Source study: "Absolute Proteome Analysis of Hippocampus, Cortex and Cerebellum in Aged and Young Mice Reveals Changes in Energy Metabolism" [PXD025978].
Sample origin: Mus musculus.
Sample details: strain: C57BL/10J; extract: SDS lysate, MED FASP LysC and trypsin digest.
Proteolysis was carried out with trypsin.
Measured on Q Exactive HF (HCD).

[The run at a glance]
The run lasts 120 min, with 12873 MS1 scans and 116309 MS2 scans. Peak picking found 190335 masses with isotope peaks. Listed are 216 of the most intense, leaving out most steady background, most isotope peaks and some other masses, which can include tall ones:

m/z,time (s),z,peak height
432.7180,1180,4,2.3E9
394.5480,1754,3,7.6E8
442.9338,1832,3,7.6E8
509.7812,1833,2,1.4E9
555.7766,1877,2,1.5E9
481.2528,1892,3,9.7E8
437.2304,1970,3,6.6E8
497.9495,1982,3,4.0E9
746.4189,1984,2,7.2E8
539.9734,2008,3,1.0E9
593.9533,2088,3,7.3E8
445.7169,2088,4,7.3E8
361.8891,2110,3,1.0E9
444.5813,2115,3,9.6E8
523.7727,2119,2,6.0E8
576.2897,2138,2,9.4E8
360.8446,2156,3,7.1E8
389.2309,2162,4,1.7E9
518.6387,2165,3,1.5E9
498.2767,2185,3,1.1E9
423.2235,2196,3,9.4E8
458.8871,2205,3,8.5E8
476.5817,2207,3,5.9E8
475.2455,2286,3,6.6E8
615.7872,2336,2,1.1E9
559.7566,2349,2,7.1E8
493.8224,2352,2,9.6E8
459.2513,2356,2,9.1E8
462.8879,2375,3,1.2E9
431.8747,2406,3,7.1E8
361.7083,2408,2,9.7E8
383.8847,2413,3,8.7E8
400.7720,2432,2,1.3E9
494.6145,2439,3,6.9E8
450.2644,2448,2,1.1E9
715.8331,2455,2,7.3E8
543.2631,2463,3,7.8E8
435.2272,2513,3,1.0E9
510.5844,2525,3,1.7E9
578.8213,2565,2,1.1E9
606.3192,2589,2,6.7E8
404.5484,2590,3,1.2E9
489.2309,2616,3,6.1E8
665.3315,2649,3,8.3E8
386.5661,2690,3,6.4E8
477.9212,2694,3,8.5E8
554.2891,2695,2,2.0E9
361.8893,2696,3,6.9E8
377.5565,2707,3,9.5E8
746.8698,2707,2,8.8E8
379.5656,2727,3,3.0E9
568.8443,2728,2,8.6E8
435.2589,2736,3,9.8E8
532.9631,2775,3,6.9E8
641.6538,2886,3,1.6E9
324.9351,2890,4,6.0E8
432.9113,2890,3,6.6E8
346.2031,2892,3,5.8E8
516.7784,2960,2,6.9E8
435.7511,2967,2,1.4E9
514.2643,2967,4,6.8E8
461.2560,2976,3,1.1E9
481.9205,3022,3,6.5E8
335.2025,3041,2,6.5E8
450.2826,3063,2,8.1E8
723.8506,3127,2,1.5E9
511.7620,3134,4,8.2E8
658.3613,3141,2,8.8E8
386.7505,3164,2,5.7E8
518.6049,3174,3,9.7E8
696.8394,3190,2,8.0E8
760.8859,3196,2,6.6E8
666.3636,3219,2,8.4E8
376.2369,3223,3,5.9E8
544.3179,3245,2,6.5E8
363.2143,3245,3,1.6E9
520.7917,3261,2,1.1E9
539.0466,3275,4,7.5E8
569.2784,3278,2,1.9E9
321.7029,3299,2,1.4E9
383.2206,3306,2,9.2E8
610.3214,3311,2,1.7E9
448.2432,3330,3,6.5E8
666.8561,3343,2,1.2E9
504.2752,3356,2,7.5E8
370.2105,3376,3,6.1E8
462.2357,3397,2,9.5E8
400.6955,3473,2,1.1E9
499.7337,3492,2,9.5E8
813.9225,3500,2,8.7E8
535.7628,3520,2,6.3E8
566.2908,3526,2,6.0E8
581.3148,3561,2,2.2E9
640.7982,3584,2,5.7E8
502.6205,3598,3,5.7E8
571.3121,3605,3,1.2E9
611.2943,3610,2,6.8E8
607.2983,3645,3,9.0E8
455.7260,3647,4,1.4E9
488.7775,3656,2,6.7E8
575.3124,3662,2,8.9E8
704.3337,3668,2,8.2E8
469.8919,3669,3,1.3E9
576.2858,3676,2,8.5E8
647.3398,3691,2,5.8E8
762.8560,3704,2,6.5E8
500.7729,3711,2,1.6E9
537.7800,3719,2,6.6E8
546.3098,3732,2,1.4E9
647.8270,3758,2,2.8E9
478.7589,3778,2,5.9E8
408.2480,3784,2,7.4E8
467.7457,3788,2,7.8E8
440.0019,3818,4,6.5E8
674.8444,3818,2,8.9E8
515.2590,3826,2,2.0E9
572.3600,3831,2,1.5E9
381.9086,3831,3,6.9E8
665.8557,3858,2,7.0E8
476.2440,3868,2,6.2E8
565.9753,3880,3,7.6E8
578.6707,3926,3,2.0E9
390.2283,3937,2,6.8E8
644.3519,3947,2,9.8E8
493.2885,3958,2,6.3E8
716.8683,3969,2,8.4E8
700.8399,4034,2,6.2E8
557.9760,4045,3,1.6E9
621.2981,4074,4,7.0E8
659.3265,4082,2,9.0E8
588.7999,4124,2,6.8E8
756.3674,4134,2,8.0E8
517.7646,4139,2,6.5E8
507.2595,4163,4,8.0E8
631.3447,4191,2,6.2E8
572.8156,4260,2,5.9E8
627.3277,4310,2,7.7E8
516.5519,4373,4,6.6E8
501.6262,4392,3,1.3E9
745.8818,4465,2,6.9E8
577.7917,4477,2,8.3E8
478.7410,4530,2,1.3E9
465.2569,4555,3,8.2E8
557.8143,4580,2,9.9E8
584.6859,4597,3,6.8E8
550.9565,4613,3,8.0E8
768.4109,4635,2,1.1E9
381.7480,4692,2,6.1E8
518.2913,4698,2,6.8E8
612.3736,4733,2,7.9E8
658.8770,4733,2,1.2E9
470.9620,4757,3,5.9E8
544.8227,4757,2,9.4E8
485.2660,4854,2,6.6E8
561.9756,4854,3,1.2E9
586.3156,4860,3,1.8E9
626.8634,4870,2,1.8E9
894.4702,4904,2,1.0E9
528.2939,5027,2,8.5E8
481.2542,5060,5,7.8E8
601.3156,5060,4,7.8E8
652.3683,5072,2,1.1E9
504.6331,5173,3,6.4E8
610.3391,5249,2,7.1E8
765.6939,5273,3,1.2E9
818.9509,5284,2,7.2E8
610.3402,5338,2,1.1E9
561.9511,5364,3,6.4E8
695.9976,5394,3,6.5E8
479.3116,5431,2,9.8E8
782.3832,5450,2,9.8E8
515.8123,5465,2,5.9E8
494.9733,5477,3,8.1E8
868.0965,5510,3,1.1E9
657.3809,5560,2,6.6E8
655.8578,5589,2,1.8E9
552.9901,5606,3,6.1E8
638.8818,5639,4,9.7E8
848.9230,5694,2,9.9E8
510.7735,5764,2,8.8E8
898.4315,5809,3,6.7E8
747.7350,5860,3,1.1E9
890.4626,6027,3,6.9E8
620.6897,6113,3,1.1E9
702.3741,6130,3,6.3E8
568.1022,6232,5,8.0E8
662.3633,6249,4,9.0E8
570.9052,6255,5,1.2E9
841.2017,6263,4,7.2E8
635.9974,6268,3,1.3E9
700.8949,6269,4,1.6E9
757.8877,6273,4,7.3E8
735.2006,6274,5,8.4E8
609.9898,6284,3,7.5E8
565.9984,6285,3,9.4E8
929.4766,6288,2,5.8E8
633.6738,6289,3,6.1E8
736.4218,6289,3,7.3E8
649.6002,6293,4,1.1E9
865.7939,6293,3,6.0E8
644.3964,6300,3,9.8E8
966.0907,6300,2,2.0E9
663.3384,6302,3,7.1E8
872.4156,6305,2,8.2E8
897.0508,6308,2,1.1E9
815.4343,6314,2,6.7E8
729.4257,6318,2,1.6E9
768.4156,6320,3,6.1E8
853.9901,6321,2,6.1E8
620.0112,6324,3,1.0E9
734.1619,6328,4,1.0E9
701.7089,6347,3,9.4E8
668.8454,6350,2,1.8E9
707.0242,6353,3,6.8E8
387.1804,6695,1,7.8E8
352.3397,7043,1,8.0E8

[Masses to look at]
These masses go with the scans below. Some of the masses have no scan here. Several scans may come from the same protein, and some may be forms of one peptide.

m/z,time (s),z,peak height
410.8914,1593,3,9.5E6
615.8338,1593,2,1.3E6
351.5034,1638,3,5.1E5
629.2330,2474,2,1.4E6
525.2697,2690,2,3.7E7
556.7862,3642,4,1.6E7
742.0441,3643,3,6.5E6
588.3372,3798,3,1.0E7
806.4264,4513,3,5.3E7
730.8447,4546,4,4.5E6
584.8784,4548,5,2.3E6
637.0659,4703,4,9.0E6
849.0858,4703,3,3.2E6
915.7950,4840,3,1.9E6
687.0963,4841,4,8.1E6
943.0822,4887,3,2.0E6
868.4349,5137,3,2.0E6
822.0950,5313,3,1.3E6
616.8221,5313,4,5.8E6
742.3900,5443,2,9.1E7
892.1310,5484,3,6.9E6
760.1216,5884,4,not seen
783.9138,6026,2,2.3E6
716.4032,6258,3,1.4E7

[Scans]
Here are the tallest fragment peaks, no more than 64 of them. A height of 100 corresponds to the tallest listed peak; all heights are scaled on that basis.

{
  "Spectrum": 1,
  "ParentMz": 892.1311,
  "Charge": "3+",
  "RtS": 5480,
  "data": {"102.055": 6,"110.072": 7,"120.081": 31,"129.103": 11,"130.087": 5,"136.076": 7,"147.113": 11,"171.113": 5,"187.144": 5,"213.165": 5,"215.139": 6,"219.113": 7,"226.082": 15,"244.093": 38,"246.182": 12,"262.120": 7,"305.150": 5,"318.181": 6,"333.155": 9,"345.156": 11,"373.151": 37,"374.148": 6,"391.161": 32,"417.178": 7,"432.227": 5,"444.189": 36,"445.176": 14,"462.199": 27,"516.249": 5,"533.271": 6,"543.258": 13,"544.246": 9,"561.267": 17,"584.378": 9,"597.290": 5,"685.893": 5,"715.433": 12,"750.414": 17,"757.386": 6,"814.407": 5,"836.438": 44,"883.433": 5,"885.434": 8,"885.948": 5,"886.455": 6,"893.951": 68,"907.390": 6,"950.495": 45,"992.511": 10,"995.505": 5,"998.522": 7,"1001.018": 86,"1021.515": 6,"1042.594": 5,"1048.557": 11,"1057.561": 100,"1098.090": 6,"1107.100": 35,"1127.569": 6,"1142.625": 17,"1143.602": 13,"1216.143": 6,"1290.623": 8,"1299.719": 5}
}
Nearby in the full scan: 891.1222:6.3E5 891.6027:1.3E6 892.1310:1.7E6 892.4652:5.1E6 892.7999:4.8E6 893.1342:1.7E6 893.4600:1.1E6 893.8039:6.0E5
Proposed peptide: ENFAVLTIDGDEASAVRTNSPLQVK, probability 0.99
Source protein: Contactin-associated protein-like 2 (Cntnap2, Q9CPW0)
Peaks accounted for: 102.055 = a1; 120.081 = F immonium; 129.103 = y1-H2O; 130.087 = y1-NH3; 147.113 = y1; 171.113 = int. AV; 187.144 = int. LT-CO; 215.139 = int. LT; 219.113 = int. FA; 226.082 = b2-H2O; 244.093 = b2; 246.182 = y2; 262.120 = int. NF; 318.181 = int. FAV; 333.155 = int. NFA; 373.151 = b3-H2O; 391.161 = b3; 432.227 = int. NFAV; 444.189 = b4-H2O; 445.176 = b4-NH3; 462.199 = b4; 533.271 = a5; 543.258 = b5-H2O; 544.246 = b5-NH3; 561.267 = b5; 584.378 = y5; 685.893 = y13 2+; 750.414 = y14 2+; 757.386 = b7-H2O; 836.438 = y16 2+; 885.434 = y17-NH3 2+; 886.455 = parent-NH3 3+; 893.951 = y17 2+; 950.495 = y18 2+; 992.511 = y19-NH3 2+; 1001.018 = y19 2+; 1042.594 = y9; 1048.557 = y20-H2O 2+; 1057.561 = y20 2+; 1098.090 = y21-H2O 2+; 1107.100 = y21 2+; 1216.143 = y23 2+

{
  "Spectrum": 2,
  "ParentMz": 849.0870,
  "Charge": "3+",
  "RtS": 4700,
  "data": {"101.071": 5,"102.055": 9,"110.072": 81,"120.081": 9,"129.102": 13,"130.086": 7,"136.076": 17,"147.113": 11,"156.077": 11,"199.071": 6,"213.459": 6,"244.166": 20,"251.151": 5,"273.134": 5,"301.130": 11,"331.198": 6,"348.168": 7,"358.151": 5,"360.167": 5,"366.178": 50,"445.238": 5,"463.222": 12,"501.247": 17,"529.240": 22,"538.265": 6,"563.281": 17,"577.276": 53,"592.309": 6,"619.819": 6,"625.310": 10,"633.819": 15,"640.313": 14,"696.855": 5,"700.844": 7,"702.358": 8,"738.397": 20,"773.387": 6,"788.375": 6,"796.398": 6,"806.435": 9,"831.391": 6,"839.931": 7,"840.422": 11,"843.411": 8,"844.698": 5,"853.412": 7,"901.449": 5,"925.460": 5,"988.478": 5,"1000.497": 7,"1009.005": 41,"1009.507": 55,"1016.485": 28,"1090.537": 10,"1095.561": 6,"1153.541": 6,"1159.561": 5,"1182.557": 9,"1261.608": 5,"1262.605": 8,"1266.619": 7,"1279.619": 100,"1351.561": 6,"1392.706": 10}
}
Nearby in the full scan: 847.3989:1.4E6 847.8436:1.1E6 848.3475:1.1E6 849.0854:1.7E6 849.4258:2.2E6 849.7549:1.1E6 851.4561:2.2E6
Proposed peptide: LDHYPAVGYHLPSSSDTLFNSPK, probability 0.99
Source protein: Contactin-associated protein-like 2 (Cntnap2, Q9CPW0)
Peaks accounted for: 110.072 = H immonium; 120.081 = F immonium; 129.102 = y1-H2O; 130.086 = y1-NH3; 136.076 = Y immonium; 147.113 = y1; 244.166 = y2; 251.151 = int. HL; 273.134 = int. HY-CO; 301.130 = int. HY; 331.198 = y3; 348.168 = b3-H2O; 358.151 = int. GYH; 366.178 = b3; 445.238 = y4; 501.247 = a4; 529.240 = b4; 577.276 = b10 2+; 592.309 = y5; 625.310 = int. PAVGYH; 633.819 = b11 2+; 640.313 = y12 2+; 696.855 = y13 2+; 796.398 = b7; 806.435 = y7; 843.411 = parent-NH3 3+; 853.412 = b8; 1000.497 = y19-NH3 2+; 1009.005 = y19 2+; 1009.507 = y19 2+ isotope; 1016.485 = b9; 1090.537 = y20 2+; 1153.541 = b10; 1182.557 = y11; 1261.608 = y12-H2O; 1262.605 = y12-H2O isotope; 1266.619 = b11; 1279.619 = y12; 1392.706 = y13

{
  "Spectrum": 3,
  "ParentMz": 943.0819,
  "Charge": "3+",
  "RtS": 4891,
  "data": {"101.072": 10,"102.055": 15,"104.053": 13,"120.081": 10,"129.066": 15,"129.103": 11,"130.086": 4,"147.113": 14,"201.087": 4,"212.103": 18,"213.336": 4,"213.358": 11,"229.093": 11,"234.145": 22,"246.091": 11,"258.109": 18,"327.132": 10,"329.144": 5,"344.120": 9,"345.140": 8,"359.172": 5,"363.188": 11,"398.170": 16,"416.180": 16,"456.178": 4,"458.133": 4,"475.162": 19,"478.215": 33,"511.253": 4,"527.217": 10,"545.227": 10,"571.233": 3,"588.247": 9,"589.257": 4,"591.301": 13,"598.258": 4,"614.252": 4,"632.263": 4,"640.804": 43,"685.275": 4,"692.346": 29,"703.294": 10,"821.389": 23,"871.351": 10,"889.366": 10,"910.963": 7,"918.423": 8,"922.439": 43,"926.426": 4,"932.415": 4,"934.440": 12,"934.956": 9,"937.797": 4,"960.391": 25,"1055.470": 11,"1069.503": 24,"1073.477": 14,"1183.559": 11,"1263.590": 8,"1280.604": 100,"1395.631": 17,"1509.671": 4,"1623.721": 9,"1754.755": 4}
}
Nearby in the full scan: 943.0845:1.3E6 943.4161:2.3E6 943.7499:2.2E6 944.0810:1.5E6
Proposed peptide: GAESAESADAAIMNNDPNFTETIDESK, probability 0.99
Source protein: Contactin-associated protein-like 2 (Cntnap2, Q9CPW0)
Peaks accounted for: 101.072 = a2; 102.055 = E immonium; 104.053 = M immonium; 120.081 = F immonium; 129.066 = b2; 129.103 = y1-H2O; 130.086 = y1-NH3; 147.113 = y1; 201.087 = int. AE; 212.103 = int. PN; 229.093 = int. NN; 234.145 = y2; 246.091 = int. MN; 258.109 = b3; 327.132 = b4-H2O; 329.144 = int. ADAA; 344.120 = int. NND; 345.140 = b4; 359.172 = int. PNF; 363.188 = y3; 398.170 = b5-H2O; 416.180 = b5; 475.162 = int. MNND; 478.215 = y4; 527.217 = b6-H2O; 545.227 = b6; 591.301 = y5; 614.252 = b7-H2O; 632.263 = b7; 640.804 = y11 2+; 685.275 = b8-H2O; 692.346 = y6; 703.294 = b8; 821.389 = y7; 871.351 = b10-H2O; 889.366 = b10; 922.439 = y8; 960.391 = b11; 1055.470 = b12-H2O; 1069.503 = y9; 1073.477 = b12; 1183.559 = y10; 1263.590 = y11-NH3; 1280.604 = y11; 1395.631 = y12; 1509.671 = y13; 1623.721 = y14; 1754.755 = y15

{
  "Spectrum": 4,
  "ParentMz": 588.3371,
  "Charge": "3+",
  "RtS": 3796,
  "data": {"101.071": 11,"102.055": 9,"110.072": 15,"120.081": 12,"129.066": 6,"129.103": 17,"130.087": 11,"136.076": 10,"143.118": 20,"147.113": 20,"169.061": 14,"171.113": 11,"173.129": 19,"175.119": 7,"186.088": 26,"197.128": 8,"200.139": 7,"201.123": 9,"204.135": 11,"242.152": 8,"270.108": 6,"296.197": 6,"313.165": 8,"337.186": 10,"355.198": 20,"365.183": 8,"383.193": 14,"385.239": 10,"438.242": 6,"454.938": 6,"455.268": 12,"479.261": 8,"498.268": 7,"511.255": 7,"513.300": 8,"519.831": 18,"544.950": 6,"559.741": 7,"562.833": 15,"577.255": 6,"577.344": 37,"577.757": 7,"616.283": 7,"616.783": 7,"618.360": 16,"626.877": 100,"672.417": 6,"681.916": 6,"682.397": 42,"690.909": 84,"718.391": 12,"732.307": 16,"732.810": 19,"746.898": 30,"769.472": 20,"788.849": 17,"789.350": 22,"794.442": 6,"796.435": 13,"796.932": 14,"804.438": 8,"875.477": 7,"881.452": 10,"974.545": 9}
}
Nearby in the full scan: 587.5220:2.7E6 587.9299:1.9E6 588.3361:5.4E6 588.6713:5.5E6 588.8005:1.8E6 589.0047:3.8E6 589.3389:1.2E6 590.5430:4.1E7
Proposed peptide: [-17.0265]-QASLQVDRLPQQIRK, probability 0.99
Source protein: Contactin-associated protein-like 2 (Cntnap2, Q9CPW0)
Peaks accounted for: 101.071 = Q immonium; 129.103 = y1-H2O; 130.087 = y1-NH3; 147.113 = y1; 173.129 = int. SL-CO; 200.139 = y3-NH3 2+; 201.123 = int. SL; 242.152 = int. LQ; 270.108 = b3; 355.198 = a4; 365.183 = b4-H2O; 383.193 = b4; 385.239 = y6 2+; 511.255 = b5; 519.831 = y8 2+; 577.344 = y9 2+; 618.360 = y10-NH3 2+; 626.877 = y10 2+; 672.417 = y5; 682.397 = y11-NH3 2+; 690.909 = y11 2+; 769.472 = y6; 881.452 = b8

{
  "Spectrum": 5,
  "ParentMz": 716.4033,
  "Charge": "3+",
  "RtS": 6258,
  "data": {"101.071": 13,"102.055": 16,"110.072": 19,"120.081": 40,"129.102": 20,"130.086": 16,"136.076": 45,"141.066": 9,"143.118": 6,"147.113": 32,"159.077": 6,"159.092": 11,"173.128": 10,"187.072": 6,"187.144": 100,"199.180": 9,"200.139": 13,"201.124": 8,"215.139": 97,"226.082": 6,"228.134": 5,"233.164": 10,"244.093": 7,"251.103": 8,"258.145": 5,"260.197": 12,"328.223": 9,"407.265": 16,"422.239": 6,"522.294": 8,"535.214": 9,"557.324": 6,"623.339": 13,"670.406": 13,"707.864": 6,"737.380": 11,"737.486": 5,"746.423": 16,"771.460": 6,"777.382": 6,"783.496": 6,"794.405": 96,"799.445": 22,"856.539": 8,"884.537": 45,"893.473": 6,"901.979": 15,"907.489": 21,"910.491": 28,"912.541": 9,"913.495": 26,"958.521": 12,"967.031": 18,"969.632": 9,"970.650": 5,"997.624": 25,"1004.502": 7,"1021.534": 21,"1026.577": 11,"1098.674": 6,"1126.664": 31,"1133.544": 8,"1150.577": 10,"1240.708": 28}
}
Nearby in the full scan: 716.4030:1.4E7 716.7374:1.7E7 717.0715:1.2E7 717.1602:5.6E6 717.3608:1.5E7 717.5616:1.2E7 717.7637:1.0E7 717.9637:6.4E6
Proposed peptide: TLIPRGVFLENLGNTDFIK, probability 0.99
Source protein: Contactin-associated protein-like 2 (Cntnap2, Q9CPW0)
Peaks accounted for: 102.055 = E immonium; 120.081 = F immonium; 129.102 = y1-H2O; 130.086 = y1-NH3; 147.113 = y1; 187.144 = a2; 200.139 = int. NL-CO; 215.139 = b2; 226.082 = int. EN-H2O; 228.134 = int. NL; 244.093 = int. EN; 260.197 = y2; 328.223 = b3; 407.265 = y3; 522.294 = y4; 557.324 = int. PRGVF; 623.339 = y5; 670.406 = int. PRGVFL; 737.380 = y6; 777.382 = y7-NH3; 794.405 = y7; 856.539 = a8; 884.537 = b8; 901.979 = y16-NH3 2+; 907.489 = y8; 910.491 = y16 2+; 958.521 = y17-NH3 2+; 967.031 = y17 2+; 969.632 = a9; 997.624 = b9; 1004.502 = y9-NH3; 1021.534 = y9; 1098.674 = a10; 1126.664 = b10; 1133.544 = y10-NH3; 1150.577 = y10; 1240.708 = b11

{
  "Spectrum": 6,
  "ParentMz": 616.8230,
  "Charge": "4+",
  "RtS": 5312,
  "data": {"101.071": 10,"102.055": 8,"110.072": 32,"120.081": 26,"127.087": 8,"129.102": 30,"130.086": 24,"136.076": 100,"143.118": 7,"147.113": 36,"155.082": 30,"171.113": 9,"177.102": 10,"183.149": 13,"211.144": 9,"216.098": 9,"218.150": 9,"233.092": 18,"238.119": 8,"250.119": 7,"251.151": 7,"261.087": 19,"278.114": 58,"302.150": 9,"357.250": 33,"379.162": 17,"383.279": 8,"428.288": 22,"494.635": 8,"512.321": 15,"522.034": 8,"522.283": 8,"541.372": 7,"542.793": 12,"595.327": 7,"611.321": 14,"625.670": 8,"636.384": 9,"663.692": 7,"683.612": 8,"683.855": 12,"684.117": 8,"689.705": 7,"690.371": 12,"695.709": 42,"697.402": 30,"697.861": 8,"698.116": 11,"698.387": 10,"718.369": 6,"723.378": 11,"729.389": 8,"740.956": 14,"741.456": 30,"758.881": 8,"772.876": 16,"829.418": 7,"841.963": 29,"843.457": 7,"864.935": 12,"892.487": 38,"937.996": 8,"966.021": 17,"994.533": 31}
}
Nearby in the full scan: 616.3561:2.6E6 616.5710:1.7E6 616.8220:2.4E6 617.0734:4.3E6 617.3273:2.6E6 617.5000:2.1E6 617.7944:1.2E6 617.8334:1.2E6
Proposed peptide: YNTPGFTGCLSRVQFNHIAPLK picked at isotope +1, probability 0.90
Source protein: Contactin-associated protein-like 2 (Cntnap2, Q9CPW0)
Peaks accounted for: 101.071 = Q immonium; 110.072 = H immonium; 120.081 = F immonium; 127.087 = int. PG-CO; 129.102 = y1-H2O; 130.086 = y1-NH3; 136.076 = Y immonium; 147.113 = y1; 155.082 = int. PG; 183.149 = int. PL-CO; 211.144 = int. PL; 216.098 = int. NT; 250.119 = a2; 251.151 = int. HI; 261.087 = b2-NH3; 278.114 = b2; 302.150 = int. PGF; 357.250 = y3; 379.162 = b3; 428.288 = y4; 522.034 = y19 4+; 522.283 = y19 4+ isotope; 541.372 = y5; 595.327 = y16 3+; 695.709 = y19 3+; 729.389 = y20 3+; 841.963 = y15 2+; 892.487 = y16 2+; 966.021 = y17 2+; 994.533 = y18 2+

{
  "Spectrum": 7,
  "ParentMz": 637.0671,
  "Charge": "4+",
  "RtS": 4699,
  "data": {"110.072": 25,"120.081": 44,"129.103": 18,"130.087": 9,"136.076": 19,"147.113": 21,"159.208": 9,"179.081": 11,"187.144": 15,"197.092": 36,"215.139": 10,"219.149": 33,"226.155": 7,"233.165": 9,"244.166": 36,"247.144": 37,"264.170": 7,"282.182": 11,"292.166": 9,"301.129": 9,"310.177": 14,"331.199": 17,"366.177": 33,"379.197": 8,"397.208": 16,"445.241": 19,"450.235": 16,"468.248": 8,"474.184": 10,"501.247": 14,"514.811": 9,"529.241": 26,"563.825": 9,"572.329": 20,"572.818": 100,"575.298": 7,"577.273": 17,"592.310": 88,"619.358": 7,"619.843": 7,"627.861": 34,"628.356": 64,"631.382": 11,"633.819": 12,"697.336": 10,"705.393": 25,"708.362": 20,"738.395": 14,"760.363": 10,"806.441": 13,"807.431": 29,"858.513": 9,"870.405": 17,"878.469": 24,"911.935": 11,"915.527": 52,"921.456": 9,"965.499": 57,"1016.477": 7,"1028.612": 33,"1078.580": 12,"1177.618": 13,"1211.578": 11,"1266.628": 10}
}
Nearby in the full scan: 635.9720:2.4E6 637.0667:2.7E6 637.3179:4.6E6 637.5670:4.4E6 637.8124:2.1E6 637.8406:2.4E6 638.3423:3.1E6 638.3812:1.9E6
Same neutral mass as scan 2, at another charge and at about the same time. The peaks in common include that scan's b11, b11 2+, y1, y2, y3, y4, y5 and y7.
Proposed peptide: LDHYPAVGYHLPSSSDTLFNSPK, probability 0.99
Source protein: Contactin-associated protein-like 2 (Cntnap2, Q9CPW0)
Peaks accounted for: 110.072 = H immonium; 120.081 = F immonium; 129.103 = y1-H2O; 130.087 = y1-NH3; 136.076 = Y immonium; 147.113 = y1; 226.155 = y2-H2O; 244.166 = y2; 331.199 = y3; 366.177 = b3; 445.241 = y4; 474.184 = int. PSSSD; 501.247 = a4; 529.241 = b4; 577.273 = b10 2+; 592.310 = y5; 633.819 = b11 2+; 697.336 = b6; 705.393 = y6; 806.441 = y7; 870.405 = b16 2+; 1016.477 = b9; 1266.628 = b11

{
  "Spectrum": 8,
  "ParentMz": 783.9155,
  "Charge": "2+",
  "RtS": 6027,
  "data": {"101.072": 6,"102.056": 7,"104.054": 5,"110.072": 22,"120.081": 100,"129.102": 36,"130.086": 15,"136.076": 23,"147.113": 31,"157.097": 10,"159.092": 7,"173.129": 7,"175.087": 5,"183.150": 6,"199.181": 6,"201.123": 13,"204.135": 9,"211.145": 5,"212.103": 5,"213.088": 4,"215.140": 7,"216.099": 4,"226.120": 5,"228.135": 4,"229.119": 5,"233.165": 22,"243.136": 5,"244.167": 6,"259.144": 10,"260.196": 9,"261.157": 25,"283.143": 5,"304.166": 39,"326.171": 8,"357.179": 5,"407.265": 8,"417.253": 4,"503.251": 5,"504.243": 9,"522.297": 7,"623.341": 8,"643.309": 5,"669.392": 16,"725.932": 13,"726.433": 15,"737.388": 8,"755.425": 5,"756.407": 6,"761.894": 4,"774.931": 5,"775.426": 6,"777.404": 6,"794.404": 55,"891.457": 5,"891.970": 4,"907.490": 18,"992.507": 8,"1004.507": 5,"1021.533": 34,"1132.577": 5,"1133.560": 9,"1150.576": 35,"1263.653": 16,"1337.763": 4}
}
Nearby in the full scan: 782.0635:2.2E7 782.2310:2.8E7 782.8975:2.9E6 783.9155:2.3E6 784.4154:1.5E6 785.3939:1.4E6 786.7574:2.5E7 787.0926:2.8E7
Compared with scan 5, this peptide measures about 580.37 Da lighter. Recurring here: scan 5's y3, y4, y5, y6, y7, y8, y9 and y10. Moved by the same mass: that scan's b8 to 304.166 (b3 here), b9 to 417.253 (b4 here).
Proposed peptide: GVFLENLGNTDFIK, probability 0.99
Source protein: Contactin-associated protein-like 2 (Cntnap2, Q9CPW0)
Peaks accounted for: 102.056 = E immonium; 120.081 = F immonium; 129.102 = a2; 130.086 = y1-NH3; 147.113 = y1; 157.097 = b2; 215.140 = int. LE-CO; 216.099 = int. NT; 228.135 = int. NL; 243.136 = int. LE; 260.196 = y2; 304.166 = b3; 357.179 = int. LEN; 407.265 = y3; 417.253 = b4; 504.243 = int. FLEN; 522.297 = y4; 623.341 = y5; 643.309 = b6-NH3; 737.388 = y6; 794.404 = y7; 907.490 = y8; 1004.507 = y9-NH3; 1021.533 = y9; 1132.577 = y10-H2O; 1133.560 = y10-NH3; 1150.576 = y10; 1263.653 = y11

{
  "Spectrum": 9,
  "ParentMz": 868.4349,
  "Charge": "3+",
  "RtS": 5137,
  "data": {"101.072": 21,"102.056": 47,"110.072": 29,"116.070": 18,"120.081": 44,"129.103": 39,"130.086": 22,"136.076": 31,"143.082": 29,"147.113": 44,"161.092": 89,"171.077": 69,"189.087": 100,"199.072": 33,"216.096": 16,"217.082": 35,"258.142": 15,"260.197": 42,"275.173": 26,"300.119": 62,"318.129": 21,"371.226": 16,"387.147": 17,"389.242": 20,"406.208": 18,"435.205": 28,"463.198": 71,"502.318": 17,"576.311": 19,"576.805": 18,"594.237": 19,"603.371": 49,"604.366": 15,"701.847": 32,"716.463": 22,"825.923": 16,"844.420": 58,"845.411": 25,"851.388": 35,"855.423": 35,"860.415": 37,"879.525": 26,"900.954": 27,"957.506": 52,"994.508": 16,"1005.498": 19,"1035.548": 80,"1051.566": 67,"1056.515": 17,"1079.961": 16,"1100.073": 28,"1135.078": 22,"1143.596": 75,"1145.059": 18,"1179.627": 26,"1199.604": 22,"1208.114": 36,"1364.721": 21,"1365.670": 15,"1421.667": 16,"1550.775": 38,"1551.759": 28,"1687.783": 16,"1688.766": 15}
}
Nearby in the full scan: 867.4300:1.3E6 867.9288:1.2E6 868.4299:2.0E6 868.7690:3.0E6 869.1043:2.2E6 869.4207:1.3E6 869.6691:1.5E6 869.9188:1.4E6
Proposed peptide: TSESEGVLLHGEGQQGDYITLELK, probability 0.99
Source protein: Contactin-associated protein-like 2 (Cntnap2, Q9CPW0)
Peaks accounted for: 101.072 = Q immonium; 102.056 = E immonium; 110.072 = H immonium; 129.103 = y1-H2O; 130.086 = y1-NH3; 136.076 = Y immonium; 147.113 = y1; 161.092 = a2; 171.077 = b2-H2O; 189.087 = b2; 199.072 = int. SE-H2O; 217.082 = int. SE; 260.197 = y2; 300.119 = b3-H2O; 318.129 = b3; 371.226 = y3-H2O; 387.147 = b4-H2O; 389.242 = y3; 502.318 = y4; 603.371 = y5; 716.463 = y6; 844.420 = y15 2+; 879.525 = y7; 900.954 = y16 2+; 957.506 = y17 2+; 1035.548 = y19 2+; 1051.566 = y9; 1100.073 = y20 2+; 1135.078 = y21-NH3 2+; 1143.596 = y21 2+; 1179.627 = y10; 1199.604 = y22-NH3 2+; 1208.114 = y22 2+; 1364.721 = y12; 1550.775 = y14

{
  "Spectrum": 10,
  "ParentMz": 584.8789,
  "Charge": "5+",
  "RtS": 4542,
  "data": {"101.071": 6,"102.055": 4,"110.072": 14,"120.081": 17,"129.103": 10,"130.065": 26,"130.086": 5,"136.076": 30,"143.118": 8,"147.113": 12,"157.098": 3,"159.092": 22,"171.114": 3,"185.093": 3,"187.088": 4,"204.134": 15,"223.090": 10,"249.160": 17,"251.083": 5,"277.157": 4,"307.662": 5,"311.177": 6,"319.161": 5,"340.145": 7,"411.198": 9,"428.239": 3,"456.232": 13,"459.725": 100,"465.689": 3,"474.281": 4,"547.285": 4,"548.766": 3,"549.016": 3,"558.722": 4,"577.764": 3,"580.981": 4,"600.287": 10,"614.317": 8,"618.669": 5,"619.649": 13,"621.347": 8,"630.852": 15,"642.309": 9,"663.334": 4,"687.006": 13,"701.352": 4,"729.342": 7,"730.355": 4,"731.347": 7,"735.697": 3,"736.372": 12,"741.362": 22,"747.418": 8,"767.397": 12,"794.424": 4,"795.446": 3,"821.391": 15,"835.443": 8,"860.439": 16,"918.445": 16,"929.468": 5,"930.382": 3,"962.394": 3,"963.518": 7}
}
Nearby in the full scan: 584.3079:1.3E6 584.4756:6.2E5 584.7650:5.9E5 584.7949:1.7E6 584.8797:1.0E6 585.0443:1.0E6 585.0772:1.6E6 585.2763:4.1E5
Proposed peptide: RGGAGGWSPSDSDHYQWLQVDFGNRK, probability 0.90
Source protein: Contactin-associated protein-like 2 (Cntnap2, Q9CPW0)
Peaks accounted for: 101.071 = Q immonium; 110.072 = H immonium; 120.081 = F immonium; 129.103 = y1-H2O; 130.086 = y1-NH3; 136.076 = Y immonium; 147.113 = y1; 159.092 = W immonium; 311.177 = y5 2+; 428.239 = a6; 456.232 = b6; 474.281 = y4; 614.317 = a7; 621.347 = y5; 642.309 = b7; 701.352 = a8; 729.342 = b8; 731.347 = y18 3+; 736.372 = y6; 835.443 = y7

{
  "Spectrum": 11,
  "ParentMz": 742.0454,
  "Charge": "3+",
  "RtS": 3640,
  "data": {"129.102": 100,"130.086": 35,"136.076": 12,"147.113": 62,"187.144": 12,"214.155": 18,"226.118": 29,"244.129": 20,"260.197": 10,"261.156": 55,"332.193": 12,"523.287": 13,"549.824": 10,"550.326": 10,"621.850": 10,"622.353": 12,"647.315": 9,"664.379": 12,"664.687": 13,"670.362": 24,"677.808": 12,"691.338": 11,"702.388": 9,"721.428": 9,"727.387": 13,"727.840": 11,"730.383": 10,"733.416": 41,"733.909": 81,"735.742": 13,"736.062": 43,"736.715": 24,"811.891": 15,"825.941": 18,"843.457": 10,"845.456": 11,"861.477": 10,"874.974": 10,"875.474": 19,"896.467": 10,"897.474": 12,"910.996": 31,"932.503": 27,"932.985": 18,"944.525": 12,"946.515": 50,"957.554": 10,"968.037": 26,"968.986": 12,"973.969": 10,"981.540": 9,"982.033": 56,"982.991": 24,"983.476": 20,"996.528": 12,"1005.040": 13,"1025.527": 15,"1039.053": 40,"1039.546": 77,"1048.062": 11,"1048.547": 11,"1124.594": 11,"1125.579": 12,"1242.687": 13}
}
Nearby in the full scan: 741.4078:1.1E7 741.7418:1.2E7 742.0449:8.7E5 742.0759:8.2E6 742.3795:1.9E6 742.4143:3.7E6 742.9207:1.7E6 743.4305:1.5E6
Proposed peptide: VAFRDCEGRYLAPSGPSGTLK, probability 0.90
Source protein: Fascin (Fscn1, Q61553)
Peaks accounted for: 129.102 = y1-H2O; 130.086 = y1-NH3; 136.076 = Y immonium; 147.113 = y1; 260.197 = y2; 691.338 = b12 2+; 702.388 = y14 2+; 811.891 = b15 2+; 843.457 = y9; 897.474 = y10-NH3; 973.969 = b19-H2O 2+
Likely co-fragmented peptide: QIGVEHVVVYVNK [z=2] - 261.156 = y2; 523.287 = y4; 622.353 = y5; 721.428 = y6; 957.554 = y8; 1242.687 = y11

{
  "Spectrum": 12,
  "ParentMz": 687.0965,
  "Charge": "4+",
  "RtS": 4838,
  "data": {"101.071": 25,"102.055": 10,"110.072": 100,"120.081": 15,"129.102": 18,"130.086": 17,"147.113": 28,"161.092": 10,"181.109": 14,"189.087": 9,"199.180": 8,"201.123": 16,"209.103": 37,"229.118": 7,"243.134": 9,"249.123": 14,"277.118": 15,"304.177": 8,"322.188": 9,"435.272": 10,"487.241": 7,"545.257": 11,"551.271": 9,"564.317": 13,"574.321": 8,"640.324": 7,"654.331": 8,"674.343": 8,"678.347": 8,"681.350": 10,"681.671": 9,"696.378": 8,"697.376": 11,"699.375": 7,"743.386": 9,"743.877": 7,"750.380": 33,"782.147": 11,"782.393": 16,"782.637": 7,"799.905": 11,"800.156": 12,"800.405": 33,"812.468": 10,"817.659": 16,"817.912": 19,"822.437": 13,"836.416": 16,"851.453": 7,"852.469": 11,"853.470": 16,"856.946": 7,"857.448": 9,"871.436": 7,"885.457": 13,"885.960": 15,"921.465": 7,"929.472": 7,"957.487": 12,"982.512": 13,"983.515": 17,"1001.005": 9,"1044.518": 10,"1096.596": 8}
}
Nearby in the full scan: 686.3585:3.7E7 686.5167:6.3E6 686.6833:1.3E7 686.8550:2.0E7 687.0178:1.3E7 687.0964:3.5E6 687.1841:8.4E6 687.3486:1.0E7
Proposed peptide: TSQIDISSGSGLNDGQWHEVRFLAK, probability 0.90
Source protein: Contactin-associated protein-like 2 (Cntnap2, Q9CPW0)
Peaks accounted for: 101.071 = Q immonium; 102.055 = E immonium; 110.072 = H immonium; 120.081 = F immonium; 129.102 = y1-H2O; 130.086 = y1-NH3; 147.113 = y1; 161.092 = a2; 189.087 = b2; 201.123 = y2-NH3; 545.257 = b5; 743.386 = y12 2+; 800.405 = y13 2+; 856.946 = y14 2+; 857.448 = y14 2+ isotope; 885.457 = y15 2+; 885.960 = y15 2+ isotope; 957.487 = y17 2+; 1001.005 = y18 2+; 1044.518 = y19 2+

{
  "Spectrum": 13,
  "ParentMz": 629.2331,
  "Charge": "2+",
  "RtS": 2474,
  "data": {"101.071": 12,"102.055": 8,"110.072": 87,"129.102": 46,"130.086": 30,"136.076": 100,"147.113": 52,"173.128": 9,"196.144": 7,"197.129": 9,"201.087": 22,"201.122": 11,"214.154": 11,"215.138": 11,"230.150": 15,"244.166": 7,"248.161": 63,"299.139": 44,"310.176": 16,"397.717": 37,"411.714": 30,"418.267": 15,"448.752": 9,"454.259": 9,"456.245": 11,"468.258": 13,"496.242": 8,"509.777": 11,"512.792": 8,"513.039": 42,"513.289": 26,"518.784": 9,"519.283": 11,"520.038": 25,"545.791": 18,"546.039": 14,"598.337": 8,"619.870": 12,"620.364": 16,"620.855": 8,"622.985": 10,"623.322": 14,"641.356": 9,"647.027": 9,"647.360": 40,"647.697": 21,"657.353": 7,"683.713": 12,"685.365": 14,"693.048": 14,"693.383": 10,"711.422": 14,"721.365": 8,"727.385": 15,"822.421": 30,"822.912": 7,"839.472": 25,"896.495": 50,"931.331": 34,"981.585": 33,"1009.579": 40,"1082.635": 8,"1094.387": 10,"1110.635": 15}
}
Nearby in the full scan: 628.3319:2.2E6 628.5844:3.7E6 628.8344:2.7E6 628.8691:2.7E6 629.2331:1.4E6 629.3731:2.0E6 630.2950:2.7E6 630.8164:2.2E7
Proposed peptide: YYCNCDADYK, probability 0.99
Source protein: Contactin-associated protein-like 2 (Cntnap2, Q9CPW0)
Peaks accounted for: 129.102 = y1-H2O; 130.086 = y1-NH3; 136.076 = Y immonium; 147.113 = y1; 299.139 = a2; 310.176 = y2; 496.242 = y4; 931.331 = y8; 1094.387 = y9

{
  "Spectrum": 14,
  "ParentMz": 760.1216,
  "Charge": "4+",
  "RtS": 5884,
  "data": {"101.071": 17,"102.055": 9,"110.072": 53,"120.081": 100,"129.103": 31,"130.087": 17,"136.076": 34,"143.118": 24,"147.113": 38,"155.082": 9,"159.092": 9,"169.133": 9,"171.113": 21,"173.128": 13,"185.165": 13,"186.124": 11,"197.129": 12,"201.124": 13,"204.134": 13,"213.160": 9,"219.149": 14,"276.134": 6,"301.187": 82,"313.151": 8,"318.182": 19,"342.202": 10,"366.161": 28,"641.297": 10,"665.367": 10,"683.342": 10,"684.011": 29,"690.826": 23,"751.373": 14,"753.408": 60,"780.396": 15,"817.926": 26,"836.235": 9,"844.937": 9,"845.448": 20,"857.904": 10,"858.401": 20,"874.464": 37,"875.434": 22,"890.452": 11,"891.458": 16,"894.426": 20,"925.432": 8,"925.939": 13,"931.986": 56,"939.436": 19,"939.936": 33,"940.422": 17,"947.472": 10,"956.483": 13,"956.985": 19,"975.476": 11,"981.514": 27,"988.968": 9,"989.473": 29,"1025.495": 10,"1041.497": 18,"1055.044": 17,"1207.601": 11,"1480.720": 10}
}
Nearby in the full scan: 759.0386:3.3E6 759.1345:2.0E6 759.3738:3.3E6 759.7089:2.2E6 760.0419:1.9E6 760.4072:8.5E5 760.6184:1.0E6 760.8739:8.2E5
Proposed peptide: VTGTLDANRSSYDVFQLEFNDGAYNIK, probability 0.90
Source protein: Fascin (Fscn1, Q61553)
Peaks accounted for: 101.071 = Q immonium; 102.055 = E immonium; 120.081 = F immonium; 129.103 = y1-H2O; 130.087 = y1-NH3; 136.076 = Y immonium; 147.113 = y1; 173.128 = a2; 201.124 = b2; 665.367 = y6; 690.826 = b13 2+; 780.396 = y7; 894.426 = y8; 925.939 = b17-NH3 2+; 1041.497 = y9

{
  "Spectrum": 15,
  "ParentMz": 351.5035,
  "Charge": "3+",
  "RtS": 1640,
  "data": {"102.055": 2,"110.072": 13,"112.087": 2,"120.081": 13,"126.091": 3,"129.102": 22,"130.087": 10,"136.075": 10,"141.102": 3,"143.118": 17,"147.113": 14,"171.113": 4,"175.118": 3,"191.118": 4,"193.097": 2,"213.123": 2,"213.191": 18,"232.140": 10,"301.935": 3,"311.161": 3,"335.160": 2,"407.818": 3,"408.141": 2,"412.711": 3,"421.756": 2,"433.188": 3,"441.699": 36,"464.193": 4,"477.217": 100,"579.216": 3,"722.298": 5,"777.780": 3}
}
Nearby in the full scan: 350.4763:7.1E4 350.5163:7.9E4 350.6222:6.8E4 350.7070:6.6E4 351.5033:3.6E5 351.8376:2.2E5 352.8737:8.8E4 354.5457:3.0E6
Proposed peptide: VAFRDCEGR, probability 0.99
Source protein: Fascin (Fscn1, Q61553)
Peaks accounted for: 102.055 = E immonium; 112.087 = R-NH3 immonium; 120.081 = F immonium; 143.118 = a2; 171.113 = b2; 175.118 = y1; 232.140 = y2; 433.188 = y7-NH3 2+; 441.699 = y7 2+; 464.193 = y4; 477.217 = y8 2+; 579.216 = y5

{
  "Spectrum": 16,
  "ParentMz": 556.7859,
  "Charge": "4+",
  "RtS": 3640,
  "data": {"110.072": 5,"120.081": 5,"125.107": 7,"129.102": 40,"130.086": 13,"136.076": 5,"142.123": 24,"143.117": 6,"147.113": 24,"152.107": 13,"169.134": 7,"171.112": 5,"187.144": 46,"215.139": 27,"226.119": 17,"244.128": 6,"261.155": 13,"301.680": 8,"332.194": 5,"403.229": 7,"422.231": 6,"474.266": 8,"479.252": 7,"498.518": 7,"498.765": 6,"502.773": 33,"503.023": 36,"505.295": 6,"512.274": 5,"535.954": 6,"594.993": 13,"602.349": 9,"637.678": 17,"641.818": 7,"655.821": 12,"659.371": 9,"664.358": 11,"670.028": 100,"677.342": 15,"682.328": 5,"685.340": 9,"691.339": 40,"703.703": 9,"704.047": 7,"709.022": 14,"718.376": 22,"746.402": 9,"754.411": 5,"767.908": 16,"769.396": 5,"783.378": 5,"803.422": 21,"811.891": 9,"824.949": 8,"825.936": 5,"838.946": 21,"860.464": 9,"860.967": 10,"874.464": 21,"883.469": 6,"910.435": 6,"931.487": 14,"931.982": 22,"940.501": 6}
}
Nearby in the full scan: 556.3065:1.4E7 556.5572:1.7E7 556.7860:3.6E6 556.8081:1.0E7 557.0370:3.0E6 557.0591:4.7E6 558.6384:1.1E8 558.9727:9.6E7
Same neutral mass as scan 11, at another charge and at about the same time. The peaks in common include scan 11's b12 2+, b15 2+ and y1.
Proposed peptide: VAFRDCEGRYLAPSGPSGTLK, probability 0.90
Source protein: Fascin (Fscn1, Q61553)
Peaks accounted for: 120.081 = F immonium; 129.102 = y1-H2O; 130.086 = y1-NH3; 136.076 = Y immonium; 143.117 = a2; 147.113 = y1; 171.112 = b2; 301.680 = y6 2+; 422.231 = y9 2+; 505.295 = y5; 602.349 = y6; 655.821 = b11 2+; 659.371 = y7; 682.328 = b12-H2O 2+; 685.340 = y19 3+; 691.339 = b12 2+; 709.022 = y20 3+; 746.402 = y8; 783.378 = b14 2+; 811.891 = b15 2+

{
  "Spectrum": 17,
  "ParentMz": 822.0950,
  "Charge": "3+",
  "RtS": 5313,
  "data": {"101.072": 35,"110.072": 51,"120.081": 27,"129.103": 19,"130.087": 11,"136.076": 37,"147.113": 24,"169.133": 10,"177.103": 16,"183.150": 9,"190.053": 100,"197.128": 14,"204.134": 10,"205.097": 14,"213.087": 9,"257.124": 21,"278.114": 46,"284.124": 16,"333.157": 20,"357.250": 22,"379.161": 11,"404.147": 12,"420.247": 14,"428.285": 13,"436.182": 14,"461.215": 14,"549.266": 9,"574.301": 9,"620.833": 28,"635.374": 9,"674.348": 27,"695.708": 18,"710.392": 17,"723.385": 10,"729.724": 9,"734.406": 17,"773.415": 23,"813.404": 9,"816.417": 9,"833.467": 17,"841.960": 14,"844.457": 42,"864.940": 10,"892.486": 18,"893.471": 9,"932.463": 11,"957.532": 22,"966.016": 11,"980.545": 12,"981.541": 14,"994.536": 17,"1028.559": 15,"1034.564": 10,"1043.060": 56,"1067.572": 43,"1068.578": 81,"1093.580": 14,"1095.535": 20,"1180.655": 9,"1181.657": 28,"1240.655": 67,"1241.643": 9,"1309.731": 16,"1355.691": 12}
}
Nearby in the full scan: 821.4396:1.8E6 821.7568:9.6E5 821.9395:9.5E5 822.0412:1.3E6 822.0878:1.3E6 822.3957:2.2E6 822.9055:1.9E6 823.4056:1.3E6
Proposed peptide: YNTPGFTGCLSRVQFNHIAPLK picked at isotope +1, probability 0.90
Source protein: Contactin-associated protein-like 2 (Cntnap2, Q9CPW0)
Peaks accounted for: 101.072 = Q immonium; 110.072 = H immonium; 120.081 = F immonium; 129.103 = y1-H2O; 130.087 = y1-NH3; 136.076 = Y immonium; 147.113 = y1; 278.114 = b2; 357.250 = y3; 379.161 = b3; 428.285 = y4; 695.708 = y19 3+; 841.960 = y15 2+; 892.486 = y16 2+; 966.016 = y17 2+; 994.536 = y18 2+; 1043.060 = y19 2+; 1093.580 = y20 2+

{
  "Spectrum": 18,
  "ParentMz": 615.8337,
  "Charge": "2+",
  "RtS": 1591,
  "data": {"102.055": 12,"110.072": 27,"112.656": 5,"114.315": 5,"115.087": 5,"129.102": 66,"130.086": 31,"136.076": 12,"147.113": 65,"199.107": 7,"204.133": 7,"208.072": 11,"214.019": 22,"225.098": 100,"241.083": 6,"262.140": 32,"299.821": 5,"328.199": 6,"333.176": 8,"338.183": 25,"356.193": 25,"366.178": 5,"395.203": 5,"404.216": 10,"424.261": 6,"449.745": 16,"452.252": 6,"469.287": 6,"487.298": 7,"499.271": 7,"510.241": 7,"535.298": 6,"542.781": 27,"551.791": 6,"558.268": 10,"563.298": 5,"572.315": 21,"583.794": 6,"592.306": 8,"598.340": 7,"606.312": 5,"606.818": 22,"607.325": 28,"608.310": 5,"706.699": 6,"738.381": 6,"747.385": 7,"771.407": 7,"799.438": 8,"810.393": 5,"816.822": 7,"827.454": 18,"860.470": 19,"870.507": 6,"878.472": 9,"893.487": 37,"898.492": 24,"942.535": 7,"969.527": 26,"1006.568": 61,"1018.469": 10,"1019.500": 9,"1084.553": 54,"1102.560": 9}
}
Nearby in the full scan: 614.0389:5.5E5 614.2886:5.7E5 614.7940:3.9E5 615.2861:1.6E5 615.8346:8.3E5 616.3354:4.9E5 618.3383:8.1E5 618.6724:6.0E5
Proposed peptide: SHLGRYLAADK, probability 0.99
Source protein: Fascin (Fscn1, Q61553)
Peaks accounted for: 110.072 = H immonium; 129.102 = y1-H2O; 130.086 = y1-NH3; 136.076 = Y immonium; 147.113 = y1; 225.098 = b2; 262.140 = y2; 333.176 = y3; 338.183 = b3; 395.203 = b4; 404.216 = y4; 449.745 = b8 2+; 542.781 = b10 2+; 572.315 = y10 2+; 607.325 = parent-NH3 2+; 827.454 = b7; 893.487 = y8; 898.492 = b8; 969.527 = b9; 1006.568 = y9; 1084.553 = b10

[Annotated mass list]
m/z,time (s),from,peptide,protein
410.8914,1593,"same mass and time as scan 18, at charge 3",SHLGRYLAADK,Fscn1
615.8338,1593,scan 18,SHLGRYLAADK,Fscn1
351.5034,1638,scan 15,VAFRDCEGR,Fscn1
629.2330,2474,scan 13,YYCNCDADYK,Cntnap2
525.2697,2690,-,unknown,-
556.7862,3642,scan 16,VAFRDCEGRYLAPSGPSGTLK,Fscn1
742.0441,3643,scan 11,VAFRDCEGRYLAPSGPSGTLK,Fscn1
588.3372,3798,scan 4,[-17.0265]-QASLQVDRLPQQIRK,Cntnap2
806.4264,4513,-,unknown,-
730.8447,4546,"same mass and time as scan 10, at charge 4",RGGAGGWSPSDSDHYQWLQVDFGNRK,Cntnap2
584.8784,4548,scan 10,RGGAGGWSPSDSDHYQWLQVDFGNRK,Cntnap2
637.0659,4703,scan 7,LDHYPAVGYHLPSSSDTLFNSPK,Cntnap2
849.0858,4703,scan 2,LDHYPAVGYHLPSSSDTLFNSPK,Cntnap2
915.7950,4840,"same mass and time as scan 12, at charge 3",TSQIDISSGSGLNDGQWHEVRFLAK,Cntnap2
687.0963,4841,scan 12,TSQIDISSGSGLNDGQWHEVRFLAK,Cntnap2
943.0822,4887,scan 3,GAESAESADAAIMNNDPNFTETIDESK,Cntnap2
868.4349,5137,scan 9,TSESEGVLLHGEGQQGDYITLELK,Cntnap2
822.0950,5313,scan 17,YNTPGFTGCLSRVQFNHIAPLK picked at isotope +1,Cntnap2
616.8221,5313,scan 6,YNTPGFTGCLSRVQFNHIAPLK picked at isotope +1,Cntnap2
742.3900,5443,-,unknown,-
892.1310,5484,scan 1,ENFAVLTIDGDEASAVRTNSPLQVK,Cntnap2
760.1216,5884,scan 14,VTGTLDANRSSYDVFQLEFNDGAYNIK,Fscn1
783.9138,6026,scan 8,GVFLENLGNTDFIK,Cntnap2
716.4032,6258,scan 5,TLIPRGVFLENLGNTDFIK,Cntnap2

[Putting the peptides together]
- Scans 1, 2, 3, 4, 5, 6, 7, 8, 9, 10, 12, 13 and 17: 11 peptides of Contactin-associated protein-like 2 (Cntnap2, Q9CPW0). These scans cover residues 68-93, 218-241, 442-491, 741-750, 829-847, 893-907, 1129-1151, 1171-1192 and 1301-1327 of its 1332 residues.
- Scans 11, 14, 15, 16 and 18: 4 peptides of Fascin (Fscn1, Q61553). These scans cover residues 64-74, 221-241 and 400-426 of its 493 residues.